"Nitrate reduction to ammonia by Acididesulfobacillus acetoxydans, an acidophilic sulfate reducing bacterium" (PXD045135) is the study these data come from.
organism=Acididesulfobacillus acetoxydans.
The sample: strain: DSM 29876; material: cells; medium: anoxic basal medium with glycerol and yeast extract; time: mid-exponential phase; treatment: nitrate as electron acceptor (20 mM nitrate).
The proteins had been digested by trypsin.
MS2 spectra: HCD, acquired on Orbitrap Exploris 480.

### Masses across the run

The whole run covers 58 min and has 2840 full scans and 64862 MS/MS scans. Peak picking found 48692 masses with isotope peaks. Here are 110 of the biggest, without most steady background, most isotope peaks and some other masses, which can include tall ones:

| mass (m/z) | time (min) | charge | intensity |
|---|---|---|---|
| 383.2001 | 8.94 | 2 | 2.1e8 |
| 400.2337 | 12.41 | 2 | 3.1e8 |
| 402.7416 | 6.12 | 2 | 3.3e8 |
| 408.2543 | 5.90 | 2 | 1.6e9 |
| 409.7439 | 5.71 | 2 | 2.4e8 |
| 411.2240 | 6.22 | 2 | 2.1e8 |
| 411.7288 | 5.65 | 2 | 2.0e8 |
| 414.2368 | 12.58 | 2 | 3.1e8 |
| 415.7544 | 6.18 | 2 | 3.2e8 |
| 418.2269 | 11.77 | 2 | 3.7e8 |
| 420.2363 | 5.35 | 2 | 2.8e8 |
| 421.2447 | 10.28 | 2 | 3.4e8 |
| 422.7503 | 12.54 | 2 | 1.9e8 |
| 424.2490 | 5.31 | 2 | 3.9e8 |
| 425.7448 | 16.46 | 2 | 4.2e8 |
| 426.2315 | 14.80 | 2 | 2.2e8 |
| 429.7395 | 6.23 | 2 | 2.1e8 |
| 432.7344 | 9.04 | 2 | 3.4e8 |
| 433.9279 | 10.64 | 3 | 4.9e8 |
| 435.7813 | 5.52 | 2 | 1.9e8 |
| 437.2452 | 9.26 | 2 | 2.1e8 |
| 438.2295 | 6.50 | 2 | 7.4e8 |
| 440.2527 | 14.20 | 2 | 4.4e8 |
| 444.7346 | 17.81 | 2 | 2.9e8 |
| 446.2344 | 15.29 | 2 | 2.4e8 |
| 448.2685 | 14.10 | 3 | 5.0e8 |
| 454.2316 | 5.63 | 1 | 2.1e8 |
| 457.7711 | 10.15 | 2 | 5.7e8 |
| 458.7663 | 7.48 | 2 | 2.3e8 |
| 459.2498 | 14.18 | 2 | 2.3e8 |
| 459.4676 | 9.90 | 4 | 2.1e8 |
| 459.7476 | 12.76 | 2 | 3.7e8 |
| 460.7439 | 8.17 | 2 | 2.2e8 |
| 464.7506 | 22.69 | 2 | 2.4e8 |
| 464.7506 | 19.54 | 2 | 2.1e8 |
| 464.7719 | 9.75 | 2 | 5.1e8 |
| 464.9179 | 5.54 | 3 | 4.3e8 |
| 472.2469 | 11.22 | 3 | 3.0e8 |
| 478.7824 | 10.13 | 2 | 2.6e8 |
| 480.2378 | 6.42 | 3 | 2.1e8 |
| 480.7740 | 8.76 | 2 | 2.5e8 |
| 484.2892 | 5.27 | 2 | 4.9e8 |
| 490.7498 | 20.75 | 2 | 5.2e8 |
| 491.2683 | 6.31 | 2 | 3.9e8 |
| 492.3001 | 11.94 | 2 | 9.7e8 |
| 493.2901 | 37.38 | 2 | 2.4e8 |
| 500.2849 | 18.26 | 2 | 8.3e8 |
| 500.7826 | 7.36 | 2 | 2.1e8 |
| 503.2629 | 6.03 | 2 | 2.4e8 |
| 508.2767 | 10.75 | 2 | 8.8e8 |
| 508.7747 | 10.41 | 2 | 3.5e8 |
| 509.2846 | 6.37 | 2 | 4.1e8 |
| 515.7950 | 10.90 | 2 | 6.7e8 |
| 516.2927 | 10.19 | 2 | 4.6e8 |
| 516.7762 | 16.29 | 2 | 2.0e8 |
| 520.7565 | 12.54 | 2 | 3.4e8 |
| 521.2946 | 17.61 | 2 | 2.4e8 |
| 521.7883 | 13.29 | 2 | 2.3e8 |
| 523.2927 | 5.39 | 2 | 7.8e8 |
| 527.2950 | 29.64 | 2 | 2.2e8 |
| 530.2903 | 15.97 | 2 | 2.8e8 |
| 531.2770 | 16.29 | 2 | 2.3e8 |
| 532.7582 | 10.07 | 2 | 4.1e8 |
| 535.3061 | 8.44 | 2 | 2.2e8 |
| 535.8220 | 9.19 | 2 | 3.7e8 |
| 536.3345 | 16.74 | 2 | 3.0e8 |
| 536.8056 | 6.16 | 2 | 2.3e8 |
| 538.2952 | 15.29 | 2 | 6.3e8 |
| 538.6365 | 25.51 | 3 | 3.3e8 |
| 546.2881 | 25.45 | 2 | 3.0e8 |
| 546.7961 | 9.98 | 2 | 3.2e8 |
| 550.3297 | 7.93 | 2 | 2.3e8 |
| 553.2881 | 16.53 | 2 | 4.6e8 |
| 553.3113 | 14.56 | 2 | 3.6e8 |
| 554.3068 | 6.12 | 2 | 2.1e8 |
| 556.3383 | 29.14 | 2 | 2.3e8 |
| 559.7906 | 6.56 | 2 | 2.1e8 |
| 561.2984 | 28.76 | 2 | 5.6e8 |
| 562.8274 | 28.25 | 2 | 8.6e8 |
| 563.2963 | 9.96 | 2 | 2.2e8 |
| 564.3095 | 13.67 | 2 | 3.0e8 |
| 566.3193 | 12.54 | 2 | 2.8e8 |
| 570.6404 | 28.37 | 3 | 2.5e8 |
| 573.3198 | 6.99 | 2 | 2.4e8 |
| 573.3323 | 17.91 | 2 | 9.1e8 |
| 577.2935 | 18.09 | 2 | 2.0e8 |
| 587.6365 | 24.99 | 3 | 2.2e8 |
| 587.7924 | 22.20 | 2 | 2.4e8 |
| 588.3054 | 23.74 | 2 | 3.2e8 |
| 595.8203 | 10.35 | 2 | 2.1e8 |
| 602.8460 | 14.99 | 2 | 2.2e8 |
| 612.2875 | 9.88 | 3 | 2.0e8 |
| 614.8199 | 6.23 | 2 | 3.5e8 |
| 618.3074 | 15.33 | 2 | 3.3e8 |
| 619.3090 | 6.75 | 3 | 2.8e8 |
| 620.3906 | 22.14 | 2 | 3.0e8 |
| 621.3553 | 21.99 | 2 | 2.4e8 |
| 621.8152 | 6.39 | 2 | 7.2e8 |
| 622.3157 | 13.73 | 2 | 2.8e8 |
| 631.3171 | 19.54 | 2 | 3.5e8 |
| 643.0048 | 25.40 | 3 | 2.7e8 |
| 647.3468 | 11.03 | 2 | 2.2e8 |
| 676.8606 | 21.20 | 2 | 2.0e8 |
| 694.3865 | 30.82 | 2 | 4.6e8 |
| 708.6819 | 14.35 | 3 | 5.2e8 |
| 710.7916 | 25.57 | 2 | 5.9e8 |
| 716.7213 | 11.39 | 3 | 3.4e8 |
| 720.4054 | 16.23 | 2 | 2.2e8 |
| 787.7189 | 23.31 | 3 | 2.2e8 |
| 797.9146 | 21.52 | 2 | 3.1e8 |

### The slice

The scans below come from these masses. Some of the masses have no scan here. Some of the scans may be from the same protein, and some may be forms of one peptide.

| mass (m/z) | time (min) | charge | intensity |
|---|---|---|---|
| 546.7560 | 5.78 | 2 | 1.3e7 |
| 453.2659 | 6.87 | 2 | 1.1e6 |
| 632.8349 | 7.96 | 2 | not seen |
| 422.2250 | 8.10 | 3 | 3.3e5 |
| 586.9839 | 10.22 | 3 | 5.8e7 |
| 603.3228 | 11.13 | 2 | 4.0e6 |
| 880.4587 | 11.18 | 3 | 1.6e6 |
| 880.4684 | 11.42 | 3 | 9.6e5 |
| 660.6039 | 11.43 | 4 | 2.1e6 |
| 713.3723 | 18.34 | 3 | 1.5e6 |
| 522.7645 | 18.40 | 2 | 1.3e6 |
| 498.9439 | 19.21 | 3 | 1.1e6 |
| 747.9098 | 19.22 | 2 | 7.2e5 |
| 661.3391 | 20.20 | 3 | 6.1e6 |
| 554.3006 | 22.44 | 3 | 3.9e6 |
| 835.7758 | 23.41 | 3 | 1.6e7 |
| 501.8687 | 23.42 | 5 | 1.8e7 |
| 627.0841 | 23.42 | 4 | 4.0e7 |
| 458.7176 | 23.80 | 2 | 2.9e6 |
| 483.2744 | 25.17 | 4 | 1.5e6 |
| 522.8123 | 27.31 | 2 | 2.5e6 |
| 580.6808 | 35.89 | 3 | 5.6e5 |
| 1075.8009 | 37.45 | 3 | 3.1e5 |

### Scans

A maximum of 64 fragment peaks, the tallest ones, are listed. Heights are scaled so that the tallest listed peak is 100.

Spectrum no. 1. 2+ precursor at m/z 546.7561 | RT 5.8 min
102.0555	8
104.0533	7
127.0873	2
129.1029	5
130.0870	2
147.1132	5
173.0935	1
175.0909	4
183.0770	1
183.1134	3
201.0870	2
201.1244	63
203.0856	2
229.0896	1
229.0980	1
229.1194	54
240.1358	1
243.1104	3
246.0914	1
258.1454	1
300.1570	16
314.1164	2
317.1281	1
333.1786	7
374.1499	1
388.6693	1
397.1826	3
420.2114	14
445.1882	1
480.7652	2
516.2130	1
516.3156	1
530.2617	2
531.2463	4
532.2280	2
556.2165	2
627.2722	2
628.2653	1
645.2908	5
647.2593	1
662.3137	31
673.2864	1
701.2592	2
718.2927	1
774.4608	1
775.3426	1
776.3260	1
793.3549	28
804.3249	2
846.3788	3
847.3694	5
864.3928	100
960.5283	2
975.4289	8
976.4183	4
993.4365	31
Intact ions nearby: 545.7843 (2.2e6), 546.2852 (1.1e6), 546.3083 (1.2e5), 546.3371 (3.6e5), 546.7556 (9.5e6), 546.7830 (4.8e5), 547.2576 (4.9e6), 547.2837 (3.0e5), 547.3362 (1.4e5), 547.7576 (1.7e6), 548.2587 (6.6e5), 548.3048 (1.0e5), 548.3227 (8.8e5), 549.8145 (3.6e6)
Explained peaks: imm. E at 102.0555, imm. M at 104.0533, y1-18 at 129.1029, y1-17 at 130.0870, y1 at 147.1132, int EA-28 at 173.0935, int AM-28 at 175.0909, int EA-18 at 183.0770, int EA at 201.0870, a2 at 201.1244, int AM at 203.0856, b2 at 229.1194, int NQ at 243.1104, int MN at 246.0914, y2-18 at 258.1454, b3 at 300.1570, int AMN at 317.1281, y3 at 333.1786, int MNQ at 374.1499, y7-17^2 at 388.6693, y7^2 at 397.1826, y4 at 420.2114, int AMNQ at 445.1882, y5-18 at 530.2617, y5-17 at 531.2463, y6-17 at 645.2908, y6 at 662.3137, y7-18 at 775.3426, y7-17 at 776.3260, y7 at 793.3549, y8-18 at 846.3788, y8-17 at 847.3694, y8 at 864.3928, y9-18 at 975.4289, y9-17 at 976.4183, y9 at 993.4365
Likeliest peptide: VEAMNQSGEK, 0.99

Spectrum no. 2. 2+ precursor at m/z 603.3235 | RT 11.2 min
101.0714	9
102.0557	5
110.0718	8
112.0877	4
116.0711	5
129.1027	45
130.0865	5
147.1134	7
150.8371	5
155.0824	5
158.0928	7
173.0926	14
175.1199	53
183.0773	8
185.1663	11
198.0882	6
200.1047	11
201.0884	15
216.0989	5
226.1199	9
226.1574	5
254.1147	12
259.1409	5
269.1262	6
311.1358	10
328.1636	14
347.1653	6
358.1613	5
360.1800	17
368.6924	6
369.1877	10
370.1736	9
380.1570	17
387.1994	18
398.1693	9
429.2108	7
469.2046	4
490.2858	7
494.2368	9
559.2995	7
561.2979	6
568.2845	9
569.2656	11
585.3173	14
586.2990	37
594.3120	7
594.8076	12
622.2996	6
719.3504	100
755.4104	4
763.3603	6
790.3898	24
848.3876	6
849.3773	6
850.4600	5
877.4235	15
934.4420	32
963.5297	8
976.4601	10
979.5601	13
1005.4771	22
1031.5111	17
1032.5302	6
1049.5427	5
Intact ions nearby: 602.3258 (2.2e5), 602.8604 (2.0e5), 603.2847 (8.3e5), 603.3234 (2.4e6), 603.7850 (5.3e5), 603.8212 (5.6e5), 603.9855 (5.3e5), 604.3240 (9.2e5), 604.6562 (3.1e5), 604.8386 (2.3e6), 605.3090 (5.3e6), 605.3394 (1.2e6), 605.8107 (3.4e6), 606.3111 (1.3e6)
Explained peaks: none made
Likeliest peptide: no reliable match
Seems to contain ions of: EAAGSAPQFGDR, 2+, precursor 603.28. Ions: y1 at 175.1199, b2 at 201.0884, y3 at 347.1653, y4 at 494.2368, y6 at 719.3504, y7 at 790.3898, y9 at 934.4420, y10 at 1005.4771

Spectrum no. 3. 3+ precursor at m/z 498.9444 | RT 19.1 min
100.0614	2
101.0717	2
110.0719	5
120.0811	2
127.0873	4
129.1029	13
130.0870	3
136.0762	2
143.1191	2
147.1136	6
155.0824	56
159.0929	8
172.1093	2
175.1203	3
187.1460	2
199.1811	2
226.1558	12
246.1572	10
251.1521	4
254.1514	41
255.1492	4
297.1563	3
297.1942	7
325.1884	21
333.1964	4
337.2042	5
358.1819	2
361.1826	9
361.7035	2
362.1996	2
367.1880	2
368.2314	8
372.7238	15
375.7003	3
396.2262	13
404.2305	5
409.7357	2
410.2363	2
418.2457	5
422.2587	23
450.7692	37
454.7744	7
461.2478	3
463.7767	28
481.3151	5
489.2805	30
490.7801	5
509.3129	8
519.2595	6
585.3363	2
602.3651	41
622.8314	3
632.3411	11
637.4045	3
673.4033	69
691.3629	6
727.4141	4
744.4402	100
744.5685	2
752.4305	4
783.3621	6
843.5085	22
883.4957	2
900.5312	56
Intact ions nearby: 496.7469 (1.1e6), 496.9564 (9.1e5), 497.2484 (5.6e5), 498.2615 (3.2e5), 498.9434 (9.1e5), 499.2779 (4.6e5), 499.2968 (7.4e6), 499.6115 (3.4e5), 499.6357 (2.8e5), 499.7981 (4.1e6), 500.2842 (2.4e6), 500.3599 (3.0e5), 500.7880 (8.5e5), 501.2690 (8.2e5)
Explained peaks: imm. Q at 101.0717, imm. H at 110.0719, y1-18 at 129.1029, y1-17 at 130.0870, y1 at 147.1136, imm. W at 159.0929, b2 at 251.1521, y2 at 333.1964, b6-17^2 at 367.1880, b6^2 at 375.7003, y3 at 404.2305, y11^3 at 461.2478, y4 at 519.2595, y10^2 at 622.8314, y5 at 632.3411, y11^2 at 691.3629, y6-18 at 727.4141
Likeliest peptide: LHKNQEILDAWK, 0.90

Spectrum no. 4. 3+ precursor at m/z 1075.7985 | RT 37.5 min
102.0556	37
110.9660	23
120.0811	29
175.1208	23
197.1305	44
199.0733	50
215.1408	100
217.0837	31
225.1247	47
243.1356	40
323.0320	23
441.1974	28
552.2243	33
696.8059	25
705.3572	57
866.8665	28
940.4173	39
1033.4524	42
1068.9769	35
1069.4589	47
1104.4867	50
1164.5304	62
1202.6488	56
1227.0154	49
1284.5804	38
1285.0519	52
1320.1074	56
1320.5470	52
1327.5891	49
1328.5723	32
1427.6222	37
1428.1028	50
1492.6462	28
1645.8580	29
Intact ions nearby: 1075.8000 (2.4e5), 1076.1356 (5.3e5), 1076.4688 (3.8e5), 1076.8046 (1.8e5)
Explained peaks: a1 at 102.0556, imm. F at 120.0811, y1 at 175.1208, int ES-18 at 199.0733, a2 at 215.1408, int ES at 217.0837, b2-18 at 225.1247, b2 at 243.1356, b4-18 at 441.1974, y6 at 705.3572, y15^2 at 866.8665, y16^2 at 940.4173, y17^2 at 1033.4524, y18^2 at 1068.9769, y19^2 at 1104.4867, y11 at 1164.5304, y21^2 at 1227.0154, y12 at 1327.5891, b12-18 at 1328.5723, y25^2 at 1427.6222
Likeliest peptide: ELESEANNMAAWFQNYYGGTEDGSEEKR, 0.90

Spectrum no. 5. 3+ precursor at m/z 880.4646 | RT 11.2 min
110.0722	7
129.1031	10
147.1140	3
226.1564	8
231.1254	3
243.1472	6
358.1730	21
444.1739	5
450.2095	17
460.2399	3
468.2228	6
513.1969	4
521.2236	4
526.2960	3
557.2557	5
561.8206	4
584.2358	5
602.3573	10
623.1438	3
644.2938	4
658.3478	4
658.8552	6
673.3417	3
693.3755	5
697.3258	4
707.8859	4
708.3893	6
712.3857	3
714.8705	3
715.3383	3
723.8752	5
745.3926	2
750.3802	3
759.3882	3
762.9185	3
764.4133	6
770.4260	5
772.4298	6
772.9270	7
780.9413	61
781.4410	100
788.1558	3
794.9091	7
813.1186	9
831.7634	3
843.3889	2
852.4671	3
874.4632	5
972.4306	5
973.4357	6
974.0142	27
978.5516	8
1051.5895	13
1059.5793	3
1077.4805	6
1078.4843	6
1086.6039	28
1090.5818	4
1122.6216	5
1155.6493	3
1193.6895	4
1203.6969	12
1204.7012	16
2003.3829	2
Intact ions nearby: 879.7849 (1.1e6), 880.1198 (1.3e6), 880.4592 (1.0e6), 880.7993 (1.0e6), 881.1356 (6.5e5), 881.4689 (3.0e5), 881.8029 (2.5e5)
Explained peaks: imm. H at 110.0722, y1-18 at 129.1031, y1 at 147.1140, b4-18 at 450.2095, y4 at 460.2399, b4 at 468.2228, y9^2 at 526.2960, y10^2 at 561.8206, b12^2 at 673.3417, b6 at 693.3755, y13^2 at 712.3857, b13-18^2 at 714.8705, b13-17^2 at 715.3383, b13^2 at 723.8752, b14-18^2 at 750.3802, b14^2 at 759.3882, y14^2 at 762.9185, b7-18 at 772.4298, b15^2 at 794.9091, y22^3 at 813.1186, precursor-18^3 at 874.4632, y18^2 at 974.0142, y9 at 1051.5895, y20^2 at 1086.6039, b20^2 at 1090.5818, y10 at 1122.6216, y11 at 1193.6895
Likeliest peptide: SDKHPKPPEVTETAAPLRPQPSEK, 0.90

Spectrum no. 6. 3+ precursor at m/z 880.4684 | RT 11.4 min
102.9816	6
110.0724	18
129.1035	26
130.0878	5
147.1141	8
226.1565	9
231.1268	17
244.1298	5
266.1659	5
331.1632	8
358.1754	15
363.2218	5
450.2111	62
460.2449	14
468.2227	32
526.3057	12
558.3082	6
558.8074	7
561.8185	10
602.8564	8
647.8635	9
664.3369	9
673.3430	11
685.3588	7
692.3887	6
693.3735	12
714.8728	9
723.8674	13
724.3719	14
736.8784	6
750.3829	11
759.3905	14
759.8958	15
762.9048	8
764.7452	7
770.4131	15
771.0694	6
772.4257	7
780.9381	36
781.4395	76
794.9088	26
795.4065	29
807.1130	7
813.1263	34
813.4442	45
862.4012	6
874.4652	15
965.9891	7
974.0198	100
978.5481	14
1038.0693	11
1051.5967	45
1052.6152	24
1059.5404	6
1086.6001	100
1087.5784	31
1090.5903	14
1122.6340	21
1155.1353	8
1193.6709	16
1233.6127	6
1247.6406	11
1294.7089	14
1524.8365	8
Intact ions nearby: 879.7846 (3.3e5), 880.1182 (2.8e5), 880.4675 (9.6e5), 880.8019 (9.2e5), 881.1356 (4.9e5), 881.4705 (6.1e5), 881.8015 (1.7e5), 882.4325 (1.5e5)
Same precursor as scan 5 and at about the same time. Recurring here: scan 5's y9, y9^2, y10, y10^2, y11, y14^2, y18^2 and y20^2.
Explained peaks: imm. H at 110.0724, y1-18 at 129.1035, y1-17 at 130.0878, y1 at 147.1141, int PK at 226.1565, int DK at 244.1298, b3 at 331.1632, b4-18 at 450.2111, y4 at 460.2449, b4 at 468.2227, y9^2 at 526.3057, b10^2 at 558.3082, b10^2 iso1 at 558.8074, y10^2 at 561.8185, y12^2 at 647.8635, b12-18^2 at 664.3369, b12^2 at 673.3430, y6 at 685.3588, b6 at 693.3735, b13-18^2 at 714.8728, b13^2 at 723.8674, b13^2 iso1 at 724.3719, b14-18^2 at 750.3829, b14^2 at 759.3905, b14^2 iso1 at 759.8958, y14^2 at 762.9048, y21^3 at 770.4131, b7-18 at 772.4257, b15^2 at 794.9088, b15^2 iso1 at 795.4065, precursor-18^3 at 874.4652, y18^2 at 974.0198, y19^2 at 1038.0693, y9 at 1051.5967, y20^2 at 1086.6001, b20^2 at 1090.5903, y10 at 1122.6340, y21^2 at 1155.1353, y11 at 1193.6709, y12 at 1294.7089
Likeliest peptide: SDKHPKPPEVTETAAPLRPQPSEK, 0.99

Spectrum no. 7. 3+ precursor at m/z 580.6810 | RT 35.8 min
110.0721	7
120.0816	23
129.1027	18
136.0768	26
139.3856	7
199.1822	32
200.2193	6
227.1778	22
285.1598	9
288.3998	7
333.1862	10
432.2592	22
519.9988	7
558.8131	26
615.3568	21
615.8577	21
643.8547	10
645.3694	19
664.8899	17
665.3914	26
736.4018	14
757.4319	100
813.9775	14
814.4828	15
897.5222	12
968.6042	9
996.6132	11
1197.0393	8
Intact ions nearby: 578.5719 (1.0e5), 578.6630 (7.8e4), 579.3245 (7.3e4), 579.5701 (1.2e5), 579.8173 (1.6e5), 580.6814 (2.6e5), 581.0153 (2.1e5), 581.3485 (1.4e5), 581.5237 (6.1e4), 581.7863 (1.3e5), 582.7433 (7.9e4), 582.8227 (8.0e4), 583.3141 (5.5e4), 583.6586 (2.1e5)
Explained peaks: imm. H at 110.0721, imm. Y at 136.0768, a2 at 199.1822, b2 at 227.1778, y11^2 at 645.3694, y13^2 at 757.4319, y14^2 at 813.9775, y14^2 iso1 at 814.4828, b8 at 968.6042
Likeliest peptide: LLE[Dehydrated]ILKYLHSGSKTR, 0.20; alternatively LLEILKYLHSGSKT[Dehydrated]R, 0.05
These differ only in where the modification sits.

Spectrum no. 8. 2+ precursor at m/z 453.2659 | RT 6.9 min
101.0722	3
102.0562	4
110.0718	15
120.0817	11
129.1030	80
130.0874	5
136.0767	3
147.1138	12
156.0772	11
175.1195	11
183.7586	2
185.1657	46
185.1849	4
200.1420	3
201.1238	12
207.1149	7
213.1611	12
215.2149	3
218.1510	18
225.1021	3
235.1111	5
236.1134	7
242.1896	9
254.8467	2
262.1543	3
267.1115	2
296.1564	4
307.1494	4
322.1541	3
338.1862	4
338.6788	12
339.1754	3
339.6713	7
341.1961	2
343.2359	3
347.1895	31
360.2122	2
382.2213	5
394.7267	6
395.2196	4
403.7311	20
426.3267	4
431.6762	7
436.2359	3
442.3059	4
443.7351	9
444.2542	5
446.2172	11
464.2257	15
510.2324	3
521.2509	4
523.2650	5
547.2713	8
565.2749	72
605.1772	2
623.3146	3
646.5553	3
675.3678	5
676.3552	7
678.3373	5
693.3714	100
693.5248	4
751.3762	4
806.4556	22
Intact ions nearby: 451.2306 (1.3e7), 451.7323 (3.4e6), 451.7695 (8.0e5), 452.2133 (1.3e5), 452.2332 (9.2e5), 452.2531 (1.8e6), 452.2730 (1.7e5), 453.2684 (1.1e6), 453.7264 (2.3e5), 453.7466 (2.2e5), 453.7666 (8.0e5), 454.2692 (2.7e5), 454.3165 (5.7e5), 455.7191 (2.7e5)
Explained peaks: y1 at 175.1195, a2 at 185.1657, b2 at 213.1611, int LK at 242.1896, y2 at 262.1543, y5-18^2 at 338.1862, y5-17^2 at 338.6788, int LKT at 343.2359, y5^2 at 347.1895, y6-18^2 at 394.7267, y6-17^2 at 395.2196, y6^2 at 403.7311, b4 at 442.3059, y3-18 at 446.2172, y3 at 464.2257, y4 at 565.2749, y5 at 693.3714, y6 at 806.4556
Likeliest peptide: VLKTW[Oxidation]SR, 0.90

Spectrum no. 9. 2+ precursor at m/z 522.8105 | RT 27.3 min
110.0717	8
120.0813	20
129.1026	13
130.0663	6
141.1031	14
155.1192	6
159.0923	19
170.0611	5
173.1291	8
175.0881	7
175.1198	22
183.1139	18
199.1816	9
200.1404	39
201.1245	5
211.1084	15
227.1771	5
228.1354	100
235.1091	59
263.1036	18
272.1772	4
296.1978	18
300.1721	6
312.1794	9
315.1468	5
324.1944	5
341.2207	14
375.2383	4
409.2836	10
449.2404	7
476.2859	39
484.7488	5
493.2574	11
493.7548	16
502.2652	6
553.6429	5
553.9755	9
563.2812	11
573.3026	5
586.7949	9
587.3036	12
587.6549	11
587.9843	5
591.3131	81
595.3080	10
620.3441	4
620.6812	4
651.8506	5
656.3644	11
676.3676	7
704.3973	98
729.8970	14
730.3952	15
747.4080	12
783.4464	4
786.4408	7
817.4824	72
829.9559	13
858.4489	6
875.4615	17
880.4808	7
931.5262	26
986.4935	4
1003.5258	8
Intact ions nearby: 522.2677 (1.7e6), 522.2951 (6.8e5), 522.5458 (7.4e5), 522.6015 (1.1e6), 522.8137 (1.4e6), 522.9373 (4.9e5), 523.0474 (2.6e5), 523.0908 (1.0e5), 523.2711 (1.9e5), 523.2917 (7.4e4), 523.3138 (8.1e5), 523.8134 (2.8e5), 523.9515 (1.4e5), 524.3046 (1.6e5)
Explained peaks: int SL-28 at 173.1291, y1 at 175.1198, int SL-18 at 183.1139, int IL-28 at 199.1816, a2 at 200.1404, int SL at 201.1245, b2-17 at 211.1084, int IL at 227.1771, b2 at 228.1354, b3-17 at 324.1944, b3 at 341.2207, y3 at 375.2383, y4 at 476.2859, y5-18 at 573.3026, y5 at 591.3131, y6 at 704.3973, y7 at 817.4824, y8 at 931.5262
Likeliest peptide: LNILDTSLR, 0.99
Another precursor seems to contribute: DFLWQQALNHHR, 3+, precursor 522.27. Ions: b2 at 263.1036, y2 at 312.1794, y3 at 449.2404, y4 at 563.2812, y5 at 676.3676, y6 at 747.4080, y7 at 875.4615, y8 at 1003.5258

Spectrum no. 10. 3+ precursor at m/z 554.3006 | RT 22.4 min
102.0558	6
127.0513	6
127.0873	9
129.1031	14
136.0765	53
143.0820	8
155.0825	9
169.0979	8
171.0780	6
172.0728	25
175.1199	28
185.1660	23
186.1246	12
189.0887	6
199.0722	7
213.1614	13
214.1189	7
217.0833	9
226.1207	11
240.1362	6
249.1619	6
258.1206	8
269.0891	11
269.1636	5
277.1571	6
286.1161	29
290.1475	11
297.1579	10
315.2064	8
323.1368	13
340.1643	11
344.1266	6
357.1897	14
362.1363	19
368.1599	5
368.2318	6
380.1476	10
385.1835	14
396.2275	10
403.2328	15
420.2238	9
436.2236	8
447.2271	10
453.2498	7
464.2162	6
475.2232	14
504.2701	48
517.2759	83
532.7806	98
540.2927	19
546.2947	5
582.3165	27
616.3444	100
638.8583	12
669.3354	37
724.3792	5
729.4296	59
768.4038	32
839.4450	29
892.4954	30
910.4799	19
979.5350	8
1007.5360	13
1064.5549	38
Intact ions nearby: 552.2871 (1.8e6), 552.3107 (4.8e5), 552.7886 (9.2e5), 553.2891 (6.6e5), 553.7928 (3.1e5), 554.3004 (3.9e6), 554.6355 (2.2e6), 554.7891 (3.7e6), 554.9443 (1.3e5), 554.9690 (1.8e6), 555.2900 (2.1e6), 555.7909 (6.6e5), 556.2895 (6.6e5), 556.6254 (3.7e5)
Explained peaks: imm. E at 102.0558, int GP-28 at 127.0873, int AA at 143.0820, int GP at 155.0825, int PA at 169.0979, b2 at 172.0728, y1 at 175.1199, int VL-28 at 185.1660, int NV-28 at 186.1246, int VL at 213.1614, int NV at 214.1189, int GPA at 226.1207, int PAA at 240.1362, a3 at 258.1206, b3-17 at 269.0891, b3 at 286.1161, y2 at 290.1475, int GPAA at 297.1579, a4 at 357.1897, b4-17 at 368.1599, b4 at 385.1835, y3 at 403.2328, y7^2 at 420.2238, y8-17^2 at 447.2271, y9^2 at 504.2701, y10^2 at 532.7806, y4 at 540.2927, y11^2 at 582.3165, y12^2 at 638.8583, y5 at 669.3354, y6 at 768.4038, y7 at 839.4450, y8 at 910.4799, y9 at 1007.5360, y10 at 1064.5549
Likeliest peptide: GNNVLVGPAAVEHLDR, 0.99

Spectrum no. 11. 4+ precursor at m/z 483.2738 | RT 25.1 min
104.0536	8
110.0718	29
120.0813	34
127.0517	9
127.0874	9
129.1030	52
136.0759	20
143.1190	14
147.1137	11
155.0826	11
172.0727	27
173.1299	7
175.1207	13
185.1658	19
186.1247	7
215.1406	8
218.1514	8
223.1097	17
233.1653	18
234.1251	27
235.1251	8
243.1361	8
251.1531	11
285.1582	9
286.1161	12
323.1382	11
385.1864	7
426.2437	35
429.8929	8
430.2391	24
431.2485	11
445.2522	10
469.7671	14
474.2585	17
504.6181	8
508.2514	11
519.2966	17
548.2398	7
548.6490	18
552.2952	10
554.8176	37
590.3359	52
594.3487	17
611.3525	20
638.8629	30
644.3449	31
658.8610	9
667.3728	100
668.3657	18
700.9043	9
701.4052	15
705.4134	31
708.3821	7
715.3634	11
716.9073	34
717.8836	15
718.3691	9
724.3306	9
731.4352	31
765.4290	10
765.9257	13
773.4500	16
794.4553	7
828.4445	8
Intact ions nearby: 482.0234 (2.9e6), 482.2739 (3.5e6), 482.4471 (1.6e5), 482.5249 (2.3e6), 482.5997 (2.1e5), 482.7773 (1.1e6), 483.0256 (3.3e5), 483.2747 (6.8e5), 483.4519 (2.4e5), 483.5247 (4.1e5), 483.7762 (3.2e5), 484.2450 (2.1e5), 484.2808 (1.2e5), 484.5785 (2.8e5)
Against scan 10, the neutral mass is about 269.19 Da heavier. The peaks in common include scan 10's b2, b3, b4 and y1. Shifted by that mass, divided by the ion's charge: scan 10's y7^2 to 554.8176 (y9^2 here), y9^2 to 638.8629 (y11^2 here), y10^2 to 667.3728 (y12^2 here), y11^2 to 716.9073 (y13^2 here), y12^2 to 773.4500 (y14^2 here).
Explained peaks: imm. H at 110.0718, b2 at 172.0727, y1 at 175.1207, b3 at 286.1161, b4 at 385.1864, y11^3 at 426.2437, y12^3 at 445.2522, y7^2 at 469.7671, y8^2 at 519.2966, y9^2 at 554.8176, y10^2 at 590.3359, y11^2 at 638.8629, y12-17^2 at 658.8610, y12^2 at 667.3728, y13^2 at 716.9073, y14^2 at 773.4500
Likeliest peptide: GNNVLVGPAAVEHLDRLR, 0.99

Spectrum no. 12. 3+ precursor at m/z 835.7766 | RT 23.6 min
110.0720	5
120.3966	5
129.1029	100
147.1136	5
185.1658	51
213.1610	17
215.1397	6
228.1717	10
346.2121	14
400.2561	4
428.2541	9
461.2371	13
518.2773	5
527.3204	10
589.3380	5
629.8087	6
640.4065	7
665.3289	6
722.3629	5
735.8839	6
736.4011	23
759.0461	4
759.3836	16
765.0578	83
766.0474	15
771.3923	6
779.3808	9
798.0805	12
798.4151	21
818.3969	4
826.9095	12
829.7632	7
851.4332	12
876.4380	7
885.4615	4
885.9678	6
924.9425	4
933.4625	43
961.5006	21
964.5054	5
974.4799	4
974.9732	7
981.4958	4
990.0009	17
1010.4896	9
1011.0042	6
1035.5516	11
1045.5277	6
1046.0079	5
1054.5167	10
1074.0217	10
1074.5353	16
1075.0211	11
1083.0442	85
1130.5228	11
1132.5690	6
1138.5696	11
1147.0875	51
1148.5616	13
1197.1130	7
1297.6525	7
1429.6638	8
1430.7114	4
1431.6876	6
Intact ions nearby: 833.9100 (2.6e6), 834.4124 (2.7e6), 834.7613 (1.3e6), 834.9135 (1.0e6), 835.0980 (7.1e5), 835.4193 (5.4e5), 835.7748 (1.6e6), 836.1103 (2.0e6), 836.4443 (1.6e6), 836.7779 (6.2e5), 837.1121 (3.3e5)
Explained peaks: y1-18 at 129.1029, y1 at 147.1136, a2 at 185.1658, b2 at 213.1610, int VK at 228.1717, y3 at 346.2121, int KGEI at 428.2541, y4 at 461.2371, y9^2 at 518.2773, b5 at 527.3204, y5 at 589.3380, b6 at 640.4065, y19^3 at 722.3629, b13^2 at 735.8839, y6 at 736.4011, y20^3 at 765.0578, b14^2 at 771.3923, y21^3 at 798.0805, y21^3 iso1 at 798.4151, precursor-18^3 at 829.7632, y7 at 851.4332, b16^2 at 885.4615, b16^2 iso1 at 885.9678, y16-17^2 at 924.9425, y16^2 at 933.4625, y8 at 964.5054, y17-17^2 at 981.4958, y17^2 at 990.0009, y9 at 1035.5516, y18-18^2 at 1045.5277, y18-17^2 at 1046.0079, y18^2 at 1054.5167, y19-18^2 at 1074.0217, y19-17^2 at 1074.5353, y19^2 at 1083.0442, y10-18 at 1132.5690, y20-17^2 at 1138.5696, y20^2 at 1147.0875, y11 at 1297.6525
Likeliest peptide: IVKGEIPAREDFDALDFKDAQK, 0.99

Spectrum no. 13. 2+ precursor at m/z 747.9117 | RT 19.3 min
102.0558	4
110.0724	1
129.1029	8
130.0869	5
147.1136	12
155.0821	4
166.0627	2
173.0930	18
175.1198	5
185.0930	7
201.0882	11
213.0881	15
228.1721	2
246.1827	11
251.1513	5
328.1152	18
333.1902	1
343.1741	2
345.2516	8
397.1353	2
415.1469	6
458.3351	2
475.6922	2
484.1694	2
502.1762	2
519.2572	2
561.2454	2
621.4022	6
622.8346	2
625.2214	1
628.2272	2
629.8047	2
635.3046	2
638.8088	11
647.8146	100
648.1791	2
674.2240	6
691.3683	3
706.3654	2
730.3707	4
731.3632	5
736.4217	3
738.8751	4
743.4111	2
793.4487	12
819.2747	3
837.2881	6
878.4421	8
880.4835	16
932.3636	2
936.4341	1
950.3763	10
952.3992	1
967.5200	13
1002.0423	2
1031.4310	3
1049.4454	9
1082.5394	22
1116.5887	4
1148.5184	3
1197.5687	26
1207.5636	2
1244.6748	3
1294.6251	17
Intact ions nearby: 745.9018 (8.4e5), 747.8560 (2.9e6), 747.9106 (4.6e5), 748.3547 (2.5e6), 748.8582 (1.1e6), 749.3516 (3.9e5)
Same neutral mass as scan 3, in a different charge state and at about the same time. The peaks in common include that scan's b2, y1, y2, y4, y10^2 and y11^2.
Explained peaks: imm. E at 102.0558, imm. H at 110.0724, y1-18 at 129.1029, y1-17 at 130.0869, y1 at 147.1136, b2 at 251.1513, y2 at 333.1902, y4 at 519.2572, y10^2 at 622.8346, y11^2 at 691.3683, y9 at 1116.5887, y10 at 1244.6748
Likeliest peptide: LHKNQEILDAWK, 0.90

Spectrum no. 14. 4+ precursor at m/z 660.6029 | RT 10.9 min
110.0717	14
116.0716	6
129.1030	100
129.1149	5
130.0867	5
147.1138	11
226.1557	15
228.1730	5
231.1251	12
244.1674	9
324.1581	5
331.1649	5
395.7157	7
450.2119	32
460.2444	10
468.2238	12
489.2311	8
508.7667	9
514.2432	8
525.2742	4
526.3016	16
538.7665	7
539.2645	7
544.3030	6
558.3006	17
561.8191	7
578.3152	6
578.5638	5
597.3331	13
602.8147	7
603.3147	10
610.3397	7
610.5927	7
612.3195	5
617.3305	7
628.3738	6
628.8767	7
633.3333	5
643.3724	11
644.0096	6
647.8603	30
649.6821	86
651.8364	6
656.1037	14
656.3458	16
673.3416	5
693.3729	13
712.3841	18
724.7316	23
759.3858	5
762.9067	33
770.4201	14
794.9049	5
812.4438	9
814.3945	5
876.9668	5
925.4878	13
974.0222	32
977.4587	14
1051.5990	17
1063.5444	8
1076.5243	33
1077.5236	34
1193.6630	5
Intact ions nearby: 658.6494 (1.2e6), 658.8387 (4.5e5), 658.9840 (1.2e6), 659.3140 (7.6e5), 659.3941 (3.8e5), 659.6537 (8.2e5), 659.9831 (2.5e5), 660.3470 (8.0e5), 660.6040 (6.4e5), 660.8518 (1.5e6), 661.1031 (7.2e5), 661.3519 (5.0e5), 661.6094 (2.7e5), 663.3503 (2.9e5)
Same neutral mass as scan 6, in a different charge state and at about the same time. Recurring here: scan 6's y9, y9^2, y10^2, y11, y12^2, y14^2, y18^2 and y21^3.
Explained peaks: imm. H at 110.0717, y1-18 at 129.1030, imm. R at 129.1149, y1-17 at 130.0867, y1 at 147.1138, int PK at 226.1557, int PPE at 324.1581, b3 at 331.1649, b7^2 at 395.7157, b4-18 at 450.2119, y4 at 460.2444, b4 at 468.2238, b9^2 at 508.7667, y9^2 at 526.3016, b10^2 at 558.3006, y10^2 at 561.8191, y11^2 at 597.3331, y17^3 at 617.3305, y12^2 at 647.8603, y18^3 at 649.6821, precursor-18^4 at 656.1037, precursor-17^4 at 656.3458, b12^2 at 673.3416, b6 at 693.3729, y13^2 at 712.3841, y20^3 at 724.7316, b14^2 at 759.3858, y14^2 at 762.9067, y21^3 at 770.4201, b15^2 at 794.9049, y15^2 at 812.4438, y16^2 at 876.9668, y17^2 at 925.4878, y18^2 at 974.0222, y9 at 1051.5990, y11 at 1193.6630
Likeliest peptide: SDKHPKPPEVTETAAPLRPQPSEK, 0.99

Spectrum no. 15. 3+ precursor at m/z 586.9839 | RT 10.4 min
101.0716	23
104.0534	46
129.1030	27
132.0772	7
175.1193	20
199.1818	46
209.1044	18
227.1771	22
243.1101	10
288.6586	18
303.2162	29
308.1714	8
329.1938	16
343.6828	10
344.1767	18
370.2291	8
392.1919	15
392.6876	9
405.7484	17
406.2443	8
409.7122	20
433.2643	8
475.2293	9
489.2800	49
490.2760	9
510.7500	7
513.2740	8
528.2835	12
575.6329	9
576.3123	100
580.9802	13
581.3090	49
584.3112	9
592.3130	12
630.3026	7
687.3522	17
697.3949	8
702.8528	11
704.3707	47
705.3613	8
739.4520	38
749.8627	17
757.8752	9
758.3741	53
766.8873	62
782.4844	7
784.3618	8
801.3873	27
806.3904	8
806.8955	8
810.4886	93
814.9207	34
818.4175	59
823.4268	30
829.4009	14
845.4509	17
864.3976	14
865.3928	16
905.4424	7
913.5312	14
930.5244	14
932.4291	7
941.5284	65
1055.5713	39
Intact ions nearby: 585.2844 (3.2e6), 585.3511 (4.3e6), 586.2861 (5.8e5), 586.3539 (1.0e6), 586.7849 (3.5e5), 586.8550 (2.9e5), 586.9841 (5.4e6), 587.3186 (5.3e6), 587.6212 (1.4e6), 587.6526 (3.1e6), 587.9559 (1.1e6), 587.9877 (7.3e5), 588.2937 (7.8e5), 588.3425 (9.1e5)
Explained peaks: imm. Q at 101.0716, imm. M at 104.0534, y1 at 175.1193, a2 at 199.1818, b2 at 227.1771, int NQ at 243.1101, y5^2 at 288.6586, y2 at 303.2162, y6-18^2 at 343.6828, y6-17^2 at 344.1767, b6^2 at 370.2291, b7^2 at 405.7484, y7^2 at 409.7122, y8^2 at 475.2293, y4 at 489.2800, y9^2 at 510.7500, b9^2 at 528.2835, y5 at 576.3123, precursor-18^3 at 580.9802, precursor-17^3 at 581.3090, b10^2 at 592.3130, y6-17 at 687.3522, y12^2 at 702.8528, y6 at 704.3707, b6 at 739.4520, y13-18^2 at 757.8752, y13-17^2 at 758.3741, y13^2 at 766.8873, y7-17 at 801.3873, b7 at 810.4886, y14-17^2 at 814.9207, y7 at 818.4175, y14^2 at 823.4268, a8 at 913.5312, y8-17 at 932.4291, b8 at 941.5284, b9 at 1055.5713
Likeliest peptide: LLQRVEAMNQSGEKR, 0.99

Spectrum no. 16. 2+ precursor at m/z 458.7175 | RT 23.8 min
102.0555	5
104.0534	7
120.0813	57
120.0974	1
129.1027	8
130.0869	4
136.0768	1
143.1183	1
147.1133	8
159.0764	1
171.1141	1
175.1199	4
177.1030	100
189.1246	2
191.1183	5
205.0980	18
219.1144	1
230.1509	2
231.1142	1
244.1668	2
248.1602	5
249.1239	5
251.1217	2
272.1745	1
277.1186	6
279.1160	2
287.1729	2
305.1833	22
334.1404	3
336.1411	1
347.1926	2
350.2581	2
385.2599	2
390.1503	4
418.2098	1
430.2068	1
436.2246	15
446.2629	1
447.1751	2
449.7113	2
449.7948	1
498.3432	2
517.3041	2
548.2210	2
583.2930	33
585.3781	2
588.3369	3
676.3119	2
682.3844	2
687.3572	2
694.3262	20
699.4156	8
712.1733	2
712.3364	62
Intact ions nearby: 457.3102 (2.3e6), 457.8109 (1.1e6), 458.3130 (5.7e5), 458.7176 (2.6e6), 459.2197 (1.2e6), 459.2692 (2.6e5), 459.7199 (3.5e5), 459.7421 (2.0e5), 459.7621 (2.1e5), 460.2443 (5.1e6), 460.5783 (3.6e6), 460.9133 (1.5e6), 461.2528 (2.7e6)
Explained peaks: imm. E at 102.0555, imm. M at 104.0534, imm. F at 120.0813, y1-18 at 129.1027, y1-17 at 130.0869, y1 at 147.1133, int GT at 159.0764, a2 at 177.1030, b2 at 205.0980, y2-18 at 230.1509, y2 at 248.1602, int FE-28 at 249.1239, int FM-28 at 251.1217, int FE at 277.1186, int FM at 279.1160, y3-18 at 287.1729, y3 at 305.1833, b3 at 334.1404, int FMG at 336.1411, y4-18 at 418.2098, y7^2 at 430.2068, y4 at 436.2246, precursor-18^2 at 449.7113, y5 at 583.2930, y6-18 at 694.3262, y6 at 712.3364
Likeliest peptide: GFEFMGTK, 0.99
Another precursor seems to contribute: AFNSLLPR, 2+, precursor 459.27. Ions: y1 at 175.1199, b2 at 219.1144, y2 at 272.1745, y3 at 385.2599, y4 at 498.3432, y5 at 585.3781, y6 at 699.4156

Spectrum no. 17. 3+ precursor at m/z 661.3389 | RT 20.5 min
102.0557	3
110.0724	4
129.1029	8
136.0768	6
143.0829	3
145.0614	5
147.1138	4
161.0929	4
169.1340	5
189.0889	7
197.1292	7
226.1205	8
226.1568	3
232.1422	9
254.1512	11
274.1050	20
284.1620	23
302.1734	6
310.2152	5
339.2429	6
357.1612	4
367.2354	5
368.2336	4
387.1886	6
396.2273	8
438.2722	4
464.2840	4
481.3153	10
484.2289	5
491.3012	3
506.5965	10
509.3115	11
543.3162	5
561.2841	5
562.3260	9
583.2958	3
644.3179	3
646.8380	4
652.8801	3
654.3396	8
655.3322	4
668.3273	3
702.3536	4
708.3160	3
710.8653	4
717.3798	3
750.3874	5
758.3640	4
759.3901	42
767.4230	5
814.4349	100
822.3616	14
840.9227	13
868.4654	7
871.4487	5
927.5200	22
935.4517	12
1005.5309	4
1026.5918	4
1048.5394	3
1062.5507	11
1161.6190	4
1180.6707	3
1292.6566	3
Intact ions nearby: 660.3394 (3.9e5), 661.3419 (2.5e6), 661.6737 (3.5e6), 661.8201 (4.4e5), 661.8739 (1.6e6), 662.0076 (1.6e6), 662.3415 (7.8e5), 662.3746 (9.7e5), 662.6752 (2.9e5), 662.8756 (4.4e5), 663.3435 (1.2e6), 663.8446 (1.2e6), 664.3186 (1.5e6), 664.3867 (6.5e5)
Explained peaks: imm. H at 110.0724, imm. Y at 136.0768, a2 at 161.0929, b2 at 189.0889, y2 at 232.1422, b3-18 at 284.1620, b3 at 302.1734, int PQM at 357.1612, y4 at 484.2289, y5 at 583.2958, y12^2 at 646.8380, y6 at 654.3396, precursor-18^3 at 655.3322, y13-17^2 at 702.3536, y13^2 at 710.8653, y7-17 at 750.3874, y14^2 at 759.3901, y7 at 767.4230, y15^2 at 840.9227, y8 at 868.4654, y9 at 1005.5309, y10 at 1062.5507, y11 at 1161.6190, y12 at 1292.6566
Likeliest peptide: STIYPQMVGHTIAVHDGR, 0.99
Another precursor seems to contribute: AAGPVLPSSPALDK, 2+, precursor 661.87. Ions: b2 at 143.0829, y1 at 147.1138, b5 at 396.2273, b6 at 509.3115, y5 at 543.3162, y7 at 717.3798, y8 at 814.4349, y9 at 927.5200, y10 at 1026.5918, y12 at 1180.6707

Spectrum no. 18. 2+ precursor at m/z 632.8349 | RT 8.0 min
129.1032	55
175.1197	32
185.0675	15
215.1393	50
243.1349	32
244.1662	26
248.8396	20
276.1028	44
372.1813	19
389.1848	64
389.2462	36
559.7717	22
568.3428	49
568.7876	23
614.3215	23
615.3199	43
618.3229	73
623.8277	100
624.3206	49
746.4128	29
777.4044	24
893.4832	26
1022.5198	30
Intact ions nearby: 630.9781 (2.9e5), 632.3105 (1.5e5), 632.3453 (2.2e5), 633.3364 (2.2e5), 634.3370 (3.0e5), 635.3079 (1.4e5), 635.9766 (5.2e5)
Explained peaks: y1-18 at 129.1032, a2 at 215.1393, b2 at 243.1349, b3 at 372.1813, b9^2 at 559.7717, y5 at 618.3229, precursor-18^2 at 623.8277, precursor-17^2 at 624.3206, y6 at 746.4128, y7 at 893.4832, y8 at 1022.5198
Likeliest peptide: EIEFKGEERK, 0.99

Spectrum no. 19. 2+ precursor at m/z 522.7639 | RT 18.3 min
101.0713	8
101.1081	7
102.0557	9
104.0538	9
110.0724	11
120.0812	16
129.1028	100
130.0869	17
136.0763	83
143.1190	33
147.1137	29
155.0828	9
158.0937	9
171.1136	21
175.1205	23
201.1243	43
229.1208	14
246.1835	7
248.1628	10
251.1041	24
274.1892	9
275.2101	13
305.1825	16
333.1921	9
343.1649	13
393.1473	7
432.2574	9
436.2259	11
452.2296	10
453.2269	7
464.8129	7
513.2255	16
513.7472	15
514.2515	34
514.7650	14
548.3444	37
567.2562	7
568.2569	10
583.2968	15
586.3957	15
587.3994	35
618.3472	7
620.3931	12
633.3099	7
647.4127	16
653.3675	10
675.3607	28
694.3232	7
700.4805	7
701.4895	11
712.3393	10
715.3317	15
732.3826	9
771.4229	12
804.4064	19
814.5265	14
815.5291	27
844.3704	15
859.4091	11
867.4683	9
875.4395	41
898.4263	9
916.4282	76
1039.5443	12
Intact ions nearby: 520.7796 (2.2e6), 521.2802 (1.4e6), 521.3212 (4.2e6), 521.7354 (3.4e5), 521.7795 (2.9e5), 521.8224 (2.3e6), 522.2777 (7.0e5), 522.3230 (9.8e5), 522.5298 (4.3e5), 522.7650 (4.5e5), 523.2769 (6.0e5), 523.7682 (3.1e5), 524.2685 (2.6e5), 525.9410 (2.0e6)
Against scan 16, this peptide measures about 128.09 Da heavier. Recurring here: scan 16's y1, y2, y3, y4, y5 and y6. Moved by the same mass: scan 16's b2 to 333.1921 (b3 here).
Explained peaks: a1 at 101.1081, imm. E at 102.0557, imm. M at 104.0538, imm. F at 120.0812, y1-18 at 129.1028, y1-17 at 130.0869, y1 at 147.1137, y2 at 248.1628, y3 at 305.1825, b3 at 333.1921, y4 at 436.2259, precursor-17^2 at 514.2515, y5 at 583.2968, y6-18 at 694.3232, y6 at 712.3393, y7 at 859.4091, b8 at 898.4263, y8 at 916.4282
Likeliest peptide: KGFEFMGTK, 0.99
Another precursor seems to contribute: AVAEGWVSAR, 2+, precursor 523.28. Ions: b2 at 171.1136, y1 at 175.1205, y4 at 432.2574, y6 at 675.3607, y7 at 804.4064, y8 at 875.4395

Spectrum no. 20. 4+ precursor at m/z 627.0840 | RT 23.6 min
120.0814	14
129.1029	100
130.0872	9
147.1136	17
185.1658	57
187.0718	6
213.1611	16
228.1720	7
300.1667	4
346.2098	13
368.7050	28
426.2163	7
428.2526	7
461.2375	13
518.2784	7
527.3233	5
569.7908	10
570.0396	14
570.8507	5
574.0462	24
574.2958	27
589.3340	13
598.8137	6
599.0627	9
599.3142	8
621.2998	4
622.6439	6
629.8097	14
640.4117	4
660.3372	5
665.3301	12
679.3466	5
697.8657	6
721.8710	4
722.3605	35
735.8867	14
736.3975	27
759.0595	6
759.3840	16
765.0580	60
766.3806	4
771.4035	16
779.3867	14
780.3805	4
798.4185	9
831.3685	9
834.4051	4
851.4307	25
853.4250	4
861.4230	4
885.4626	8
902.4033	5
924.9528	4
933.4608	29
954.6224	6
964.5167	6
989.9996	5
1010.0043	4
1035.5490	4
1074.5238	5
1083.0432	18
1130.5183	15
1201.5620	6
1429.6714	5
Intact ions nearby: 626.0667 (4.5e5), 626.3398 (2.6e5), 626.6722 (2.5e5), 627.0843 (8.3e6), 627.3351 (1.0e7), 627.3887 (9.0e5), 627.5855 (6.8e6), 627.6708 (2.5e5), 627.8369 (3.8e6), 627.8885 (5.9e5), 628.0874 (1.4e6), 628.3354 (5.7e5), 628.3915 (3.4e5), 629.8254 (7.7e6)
The same neutral mass as scan 12, at another charge and at about the same time. The peaks in common include that scan's y8, y9, y9^2, y16^2, y17^2, y19^2, y19^3 and y20^3.
Explained peaks: imm. F at 120.0814, y1-18 at 129.1029, y1-17 at 130.0872, y1 at 147.1136, a2 at 185.1658, int GE at 187.0718, b2 at 213.1611, int VK at 228.1720, y3 at 346.2098, y6^2 at 368.7050, y7^2 at 426.2163, int KGEI at 428.2526, y4 at 461.2375, y9^2 at 518.2784, b5 at 527.3233, y20^4 at 574.0462, y20^4 iso1 at 574.2958, y5 at 589.3340, y21^4 at 598.8137, y21^4 iso1 at 599.0627, y21^4 iso2 at 599.3142, y16^3 at 622.6439, b6 at 640.4117, y17^3 at 660.3372, y19^3 at 722.3605, b13^2 at 735.8867, y6 at 736.3975, y20^3 at 765.0580, b14^2 at 771.4035, y7-17 at 834.4051, y7 at 851.4307, b16^2 at 885.4626, y16-17^2 at 924.9528, y16^2 at 933.4608, y8 at 964.5167, y17^2 at 989.9996, y9 at 1035.5490, y19-17^2 at 1074.5238, y19^2 at 1083.0432
Likeliest peptide: IVKGEIPAREDFDALDFKDAQK, 0.99

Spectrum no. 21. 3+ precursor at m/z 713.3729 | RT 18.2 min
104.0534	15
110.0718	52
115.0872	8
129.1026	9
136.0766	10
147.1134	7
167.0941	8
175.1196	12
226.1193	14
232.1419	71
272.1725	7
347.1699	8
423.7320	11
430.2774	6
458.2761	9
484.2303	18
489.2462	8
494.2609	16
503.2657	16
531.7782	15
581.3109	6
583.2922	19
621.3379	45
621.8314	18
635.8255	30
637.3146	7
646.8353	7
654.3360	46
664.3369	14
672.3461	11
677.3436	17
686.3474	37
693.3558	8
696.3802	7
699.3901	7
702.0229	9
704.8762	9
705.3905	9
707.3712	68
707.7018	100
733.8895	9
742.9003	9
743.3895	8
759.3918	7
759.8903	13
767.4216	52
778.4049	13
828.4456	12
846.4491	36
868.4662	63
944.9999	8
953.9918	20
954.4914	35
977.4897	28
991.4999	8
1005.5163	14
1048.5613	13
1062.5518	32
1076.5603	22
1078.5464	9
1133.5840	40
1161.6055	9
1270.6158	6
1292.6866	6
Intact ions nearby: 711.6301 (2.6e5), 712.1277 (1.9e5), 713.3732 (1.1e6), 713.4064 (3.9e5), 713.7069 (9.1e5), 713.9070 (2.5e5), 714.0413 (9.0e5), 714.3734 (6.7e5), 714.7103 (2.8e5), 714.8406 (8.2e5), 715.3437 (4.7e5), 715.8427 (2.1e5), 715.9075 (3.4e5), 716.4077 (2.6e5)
Relative to scan 17, this peptide measures about 156.10 Da heavier. The peaks in common include that scan's y6, y7, y8, y9, y10, y11, y12^2 and y14^2. Moved by the same mass: that scan's b3 to 458.2761 (b4 here).
Explained peaks: imm. M at 104.0534, imm. H at 110.0718, imm. Y at 136.0766, y1 at 175.1196, int PQ at 226.1193, y2 at 232.1419, y3 at 347.1699, b7^2 at 423.7320, a4 at 430.2774, b4 at 458.2761, y4 at 484.2303, b8^2 at 489.2462, y9-18^2 at 494.2609, y9^2 at 503.2657, y10^2 at 531.7782, y11^2 at 581.3109, y5 at 583.2922, b5 at 621.3379, b11^2 at 635.8255, y6-17 at 637.3146, y12^2 at 646.8353, y6 at 654.3360, b12-18^2 at 677.3436, b12^2 at 686.3474, precursor-18^3 at 707.3712, precursor-17^3 at 707.7018, b13-18^2 at 733.8895, b13^2 at 742.9003, y14^2 at 759.3918, y7 at 767.4216, b14^2 at 778.4049, b7-18 at 828.4456, b7 at 846.4491, y8 at 868.4662, b17^2 at 953.9918, b17^2 iso1 at 954.4914, b8 at 977.4897, y18^2 at 991.4999, y9 at 1005.5163, a9 at 1048.5613, y10 at 1062.5518, b9 at 1076.5603, b10 at 1133.5840, y11 at 1161.6055
Likeliest peptide: RSTIYPQMVGHTIAVHDGR, 0.99

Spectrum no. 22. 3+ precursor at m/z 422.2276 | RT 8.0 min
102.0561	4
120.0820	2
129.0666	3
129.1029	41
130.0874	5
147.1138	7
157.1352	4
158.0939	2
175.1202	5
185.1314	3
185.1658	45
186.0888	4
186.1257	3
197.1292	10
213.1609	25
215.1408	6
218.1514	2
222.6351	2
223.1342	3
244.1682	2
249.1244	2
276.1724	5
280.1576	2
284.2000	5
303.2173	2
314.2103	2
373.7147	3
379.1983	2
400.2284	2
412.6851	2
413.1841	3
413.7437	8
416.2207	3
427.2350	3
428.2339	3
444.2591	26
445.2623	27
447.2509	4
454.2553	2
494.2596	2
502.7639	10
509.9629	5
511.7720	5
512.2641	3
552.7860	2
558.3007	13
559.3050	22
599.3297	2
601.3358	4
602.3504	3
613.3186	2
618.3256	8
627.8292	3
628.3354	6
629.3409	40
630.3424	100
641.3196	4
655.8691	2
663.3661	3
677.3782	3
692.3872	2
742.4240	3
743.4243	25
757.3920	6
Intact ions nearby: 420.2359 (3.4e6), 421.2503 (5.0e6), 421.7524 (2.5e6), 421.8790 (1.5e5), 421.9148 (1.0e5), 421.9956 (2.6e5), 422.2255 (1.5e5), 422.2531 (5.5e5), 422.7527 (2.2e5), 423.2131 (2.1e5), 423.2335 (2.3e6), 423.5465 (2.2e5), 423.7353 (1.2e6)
Explained peaks: a1 at 102.0561, imm. F at 120.0820, y1-18 at 129.1029, y1-17 at 130.0874, y1 at 147.1138, a2 at 215.1408, y2 at 303.2173, y6^2 at 373.7147, precursor-18^3 at 416.2207, y7^2 at 447.2509, y8-18^2 at 502.7639, y8^2 at 511.7720, y9-18^2 at 559.3050, y5 at 618.3256, b5-18 at 629.3409
Likeliest peptide: EIEFKGEERK, 0.98
Another precursor seems to contribute: VLANPATR, 2+, precursor 421.25. Ions: y1 at 175.1202, b2 at 213.1609, b3 at 284.2000, y4 at 444.2591, y5 at 558.3007, y7 at 742.4240

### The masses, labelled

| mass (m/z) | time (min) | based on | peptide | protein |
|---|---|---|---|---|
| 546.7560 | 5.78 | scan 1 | VEAMNQSGEK | rpsS |
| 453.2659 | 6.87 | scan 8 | VLKTW[Oxidation]SR | rpsS |
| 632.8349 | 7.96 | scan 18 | EIEFKGEERK | Winged helix-turn-helix DNA-binding domain protein (A0A8S0X1L1) |
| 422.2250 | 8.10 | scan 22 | EIEFKGEERK | Winged helix-turn-helix DNA-binding domain protein (A0A8S0X1L1) |
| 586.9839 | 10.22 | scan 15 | LLQRVEAMNQSGEKR | rpsS |
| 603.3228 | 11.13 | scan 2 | unassigned | - |
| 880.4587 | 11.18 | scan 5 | SDKHPKPPEVTETAAPLRPQPSEK | Uncharacterized protein (A0A8S0XAB8) |
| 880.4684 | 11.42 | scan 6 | SDKHPKPPEVTETAAPLRPQPSEK | Uncharacterized protein (A0A8S0XAB8) |
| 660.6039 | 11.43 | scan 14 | SDKHPKPPEVTETAAPLRPQPSEK | Uncharacterized protein (A0A8S0XAB8) |
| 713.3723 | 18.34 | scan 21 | RSTIYPQMVGHTIAVHDGR | rpsS |
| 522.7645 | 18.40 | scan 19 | KGFEFMGTK | Winged helix-turn-helix DNA-binding domain protein (A0A8S0X1L1) |
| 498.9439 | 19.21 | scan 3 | LHKNQEILDAWK | Uncharacterized protein (A0A8S0XAB8) |
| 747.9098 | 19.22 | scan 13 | LHKNQEILDAWK | Uncharacterized protein (A0A8S0XAB8) |
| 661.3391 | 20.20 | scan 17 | STIYPQMVGHTIAVHDGR | rpsS |
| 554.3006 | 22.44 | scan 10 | GNNVLVGPAAVEHLDR | Uncharacterized protein (A0A8S0XAB8) |
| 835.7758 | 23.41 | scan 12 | IVKGEIPAREDFDALDFKDAQK | Uncharacterized protein (A0A8S0XAB8) |
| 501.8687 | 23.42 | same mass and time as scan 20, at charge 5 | IVKGEIPAREDFDALDFKDAQK | Uncharacterized protein (A0A8S0XAB8) |
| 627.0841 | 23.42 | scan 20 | IVKGEIPAREDFDALDFKDAQK | Uncharacterized protein (A0A8S0XAB8) |
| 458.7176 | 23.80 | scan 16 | GFEFMGTK | Winged helix-turn-helix DNA-binding domain protein (A0A8S0X1L1) |
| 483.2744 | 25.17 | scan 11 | GNNVLVGPAAVEHLDRLR | Uncharacterized protein (A0A8S0XAB8) |
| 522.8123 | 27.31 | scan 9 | LNILDTSLR | Winged helix-turn-helix DNA-binding domain protein (A0A8S0X1L1) |
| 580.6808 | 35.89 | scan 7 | LLE[Dehydrated]ILKYLHSGSKTR (only a guess) | Winged helix-turn-helix DNA-binding domain protein (A0A8S0X1L1), if the peptide is right |
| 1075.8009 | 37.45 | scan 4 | ELESEANNMAAWFQNYYGGTEDGSEEKR | Winged helix-turn-helix DNA-binding domain protein (A0A8S0X1L1) |

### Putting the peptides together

- Scans 1, 8, 15, 17 and 21: 5 peptides of Small ribosomal subunit protein uS19 (rpsS, A0A8S0Y1Z7). These scans cover residues 15-55 of its 93 residues.
- Scans 3, 5, 6, 10, 11, 12, 13, 14 and 20: 5 peptides of Uncharacterized protein (DEACI_0292, A0A8S0XAB8). These scans cover residues 74-95, 103-114 and 134-175 of its 220 residues.
- Scans 4, 9, 16, 18, 19 and 22: 5 peptides of Winged helix-turn-helix DNA-binding domain protein (DEACI_4034, A0A8S0X1L1). These scans cover residues 33-69, 169-177 and 254-263 of its 338 residues. Scan 7 may belong here too.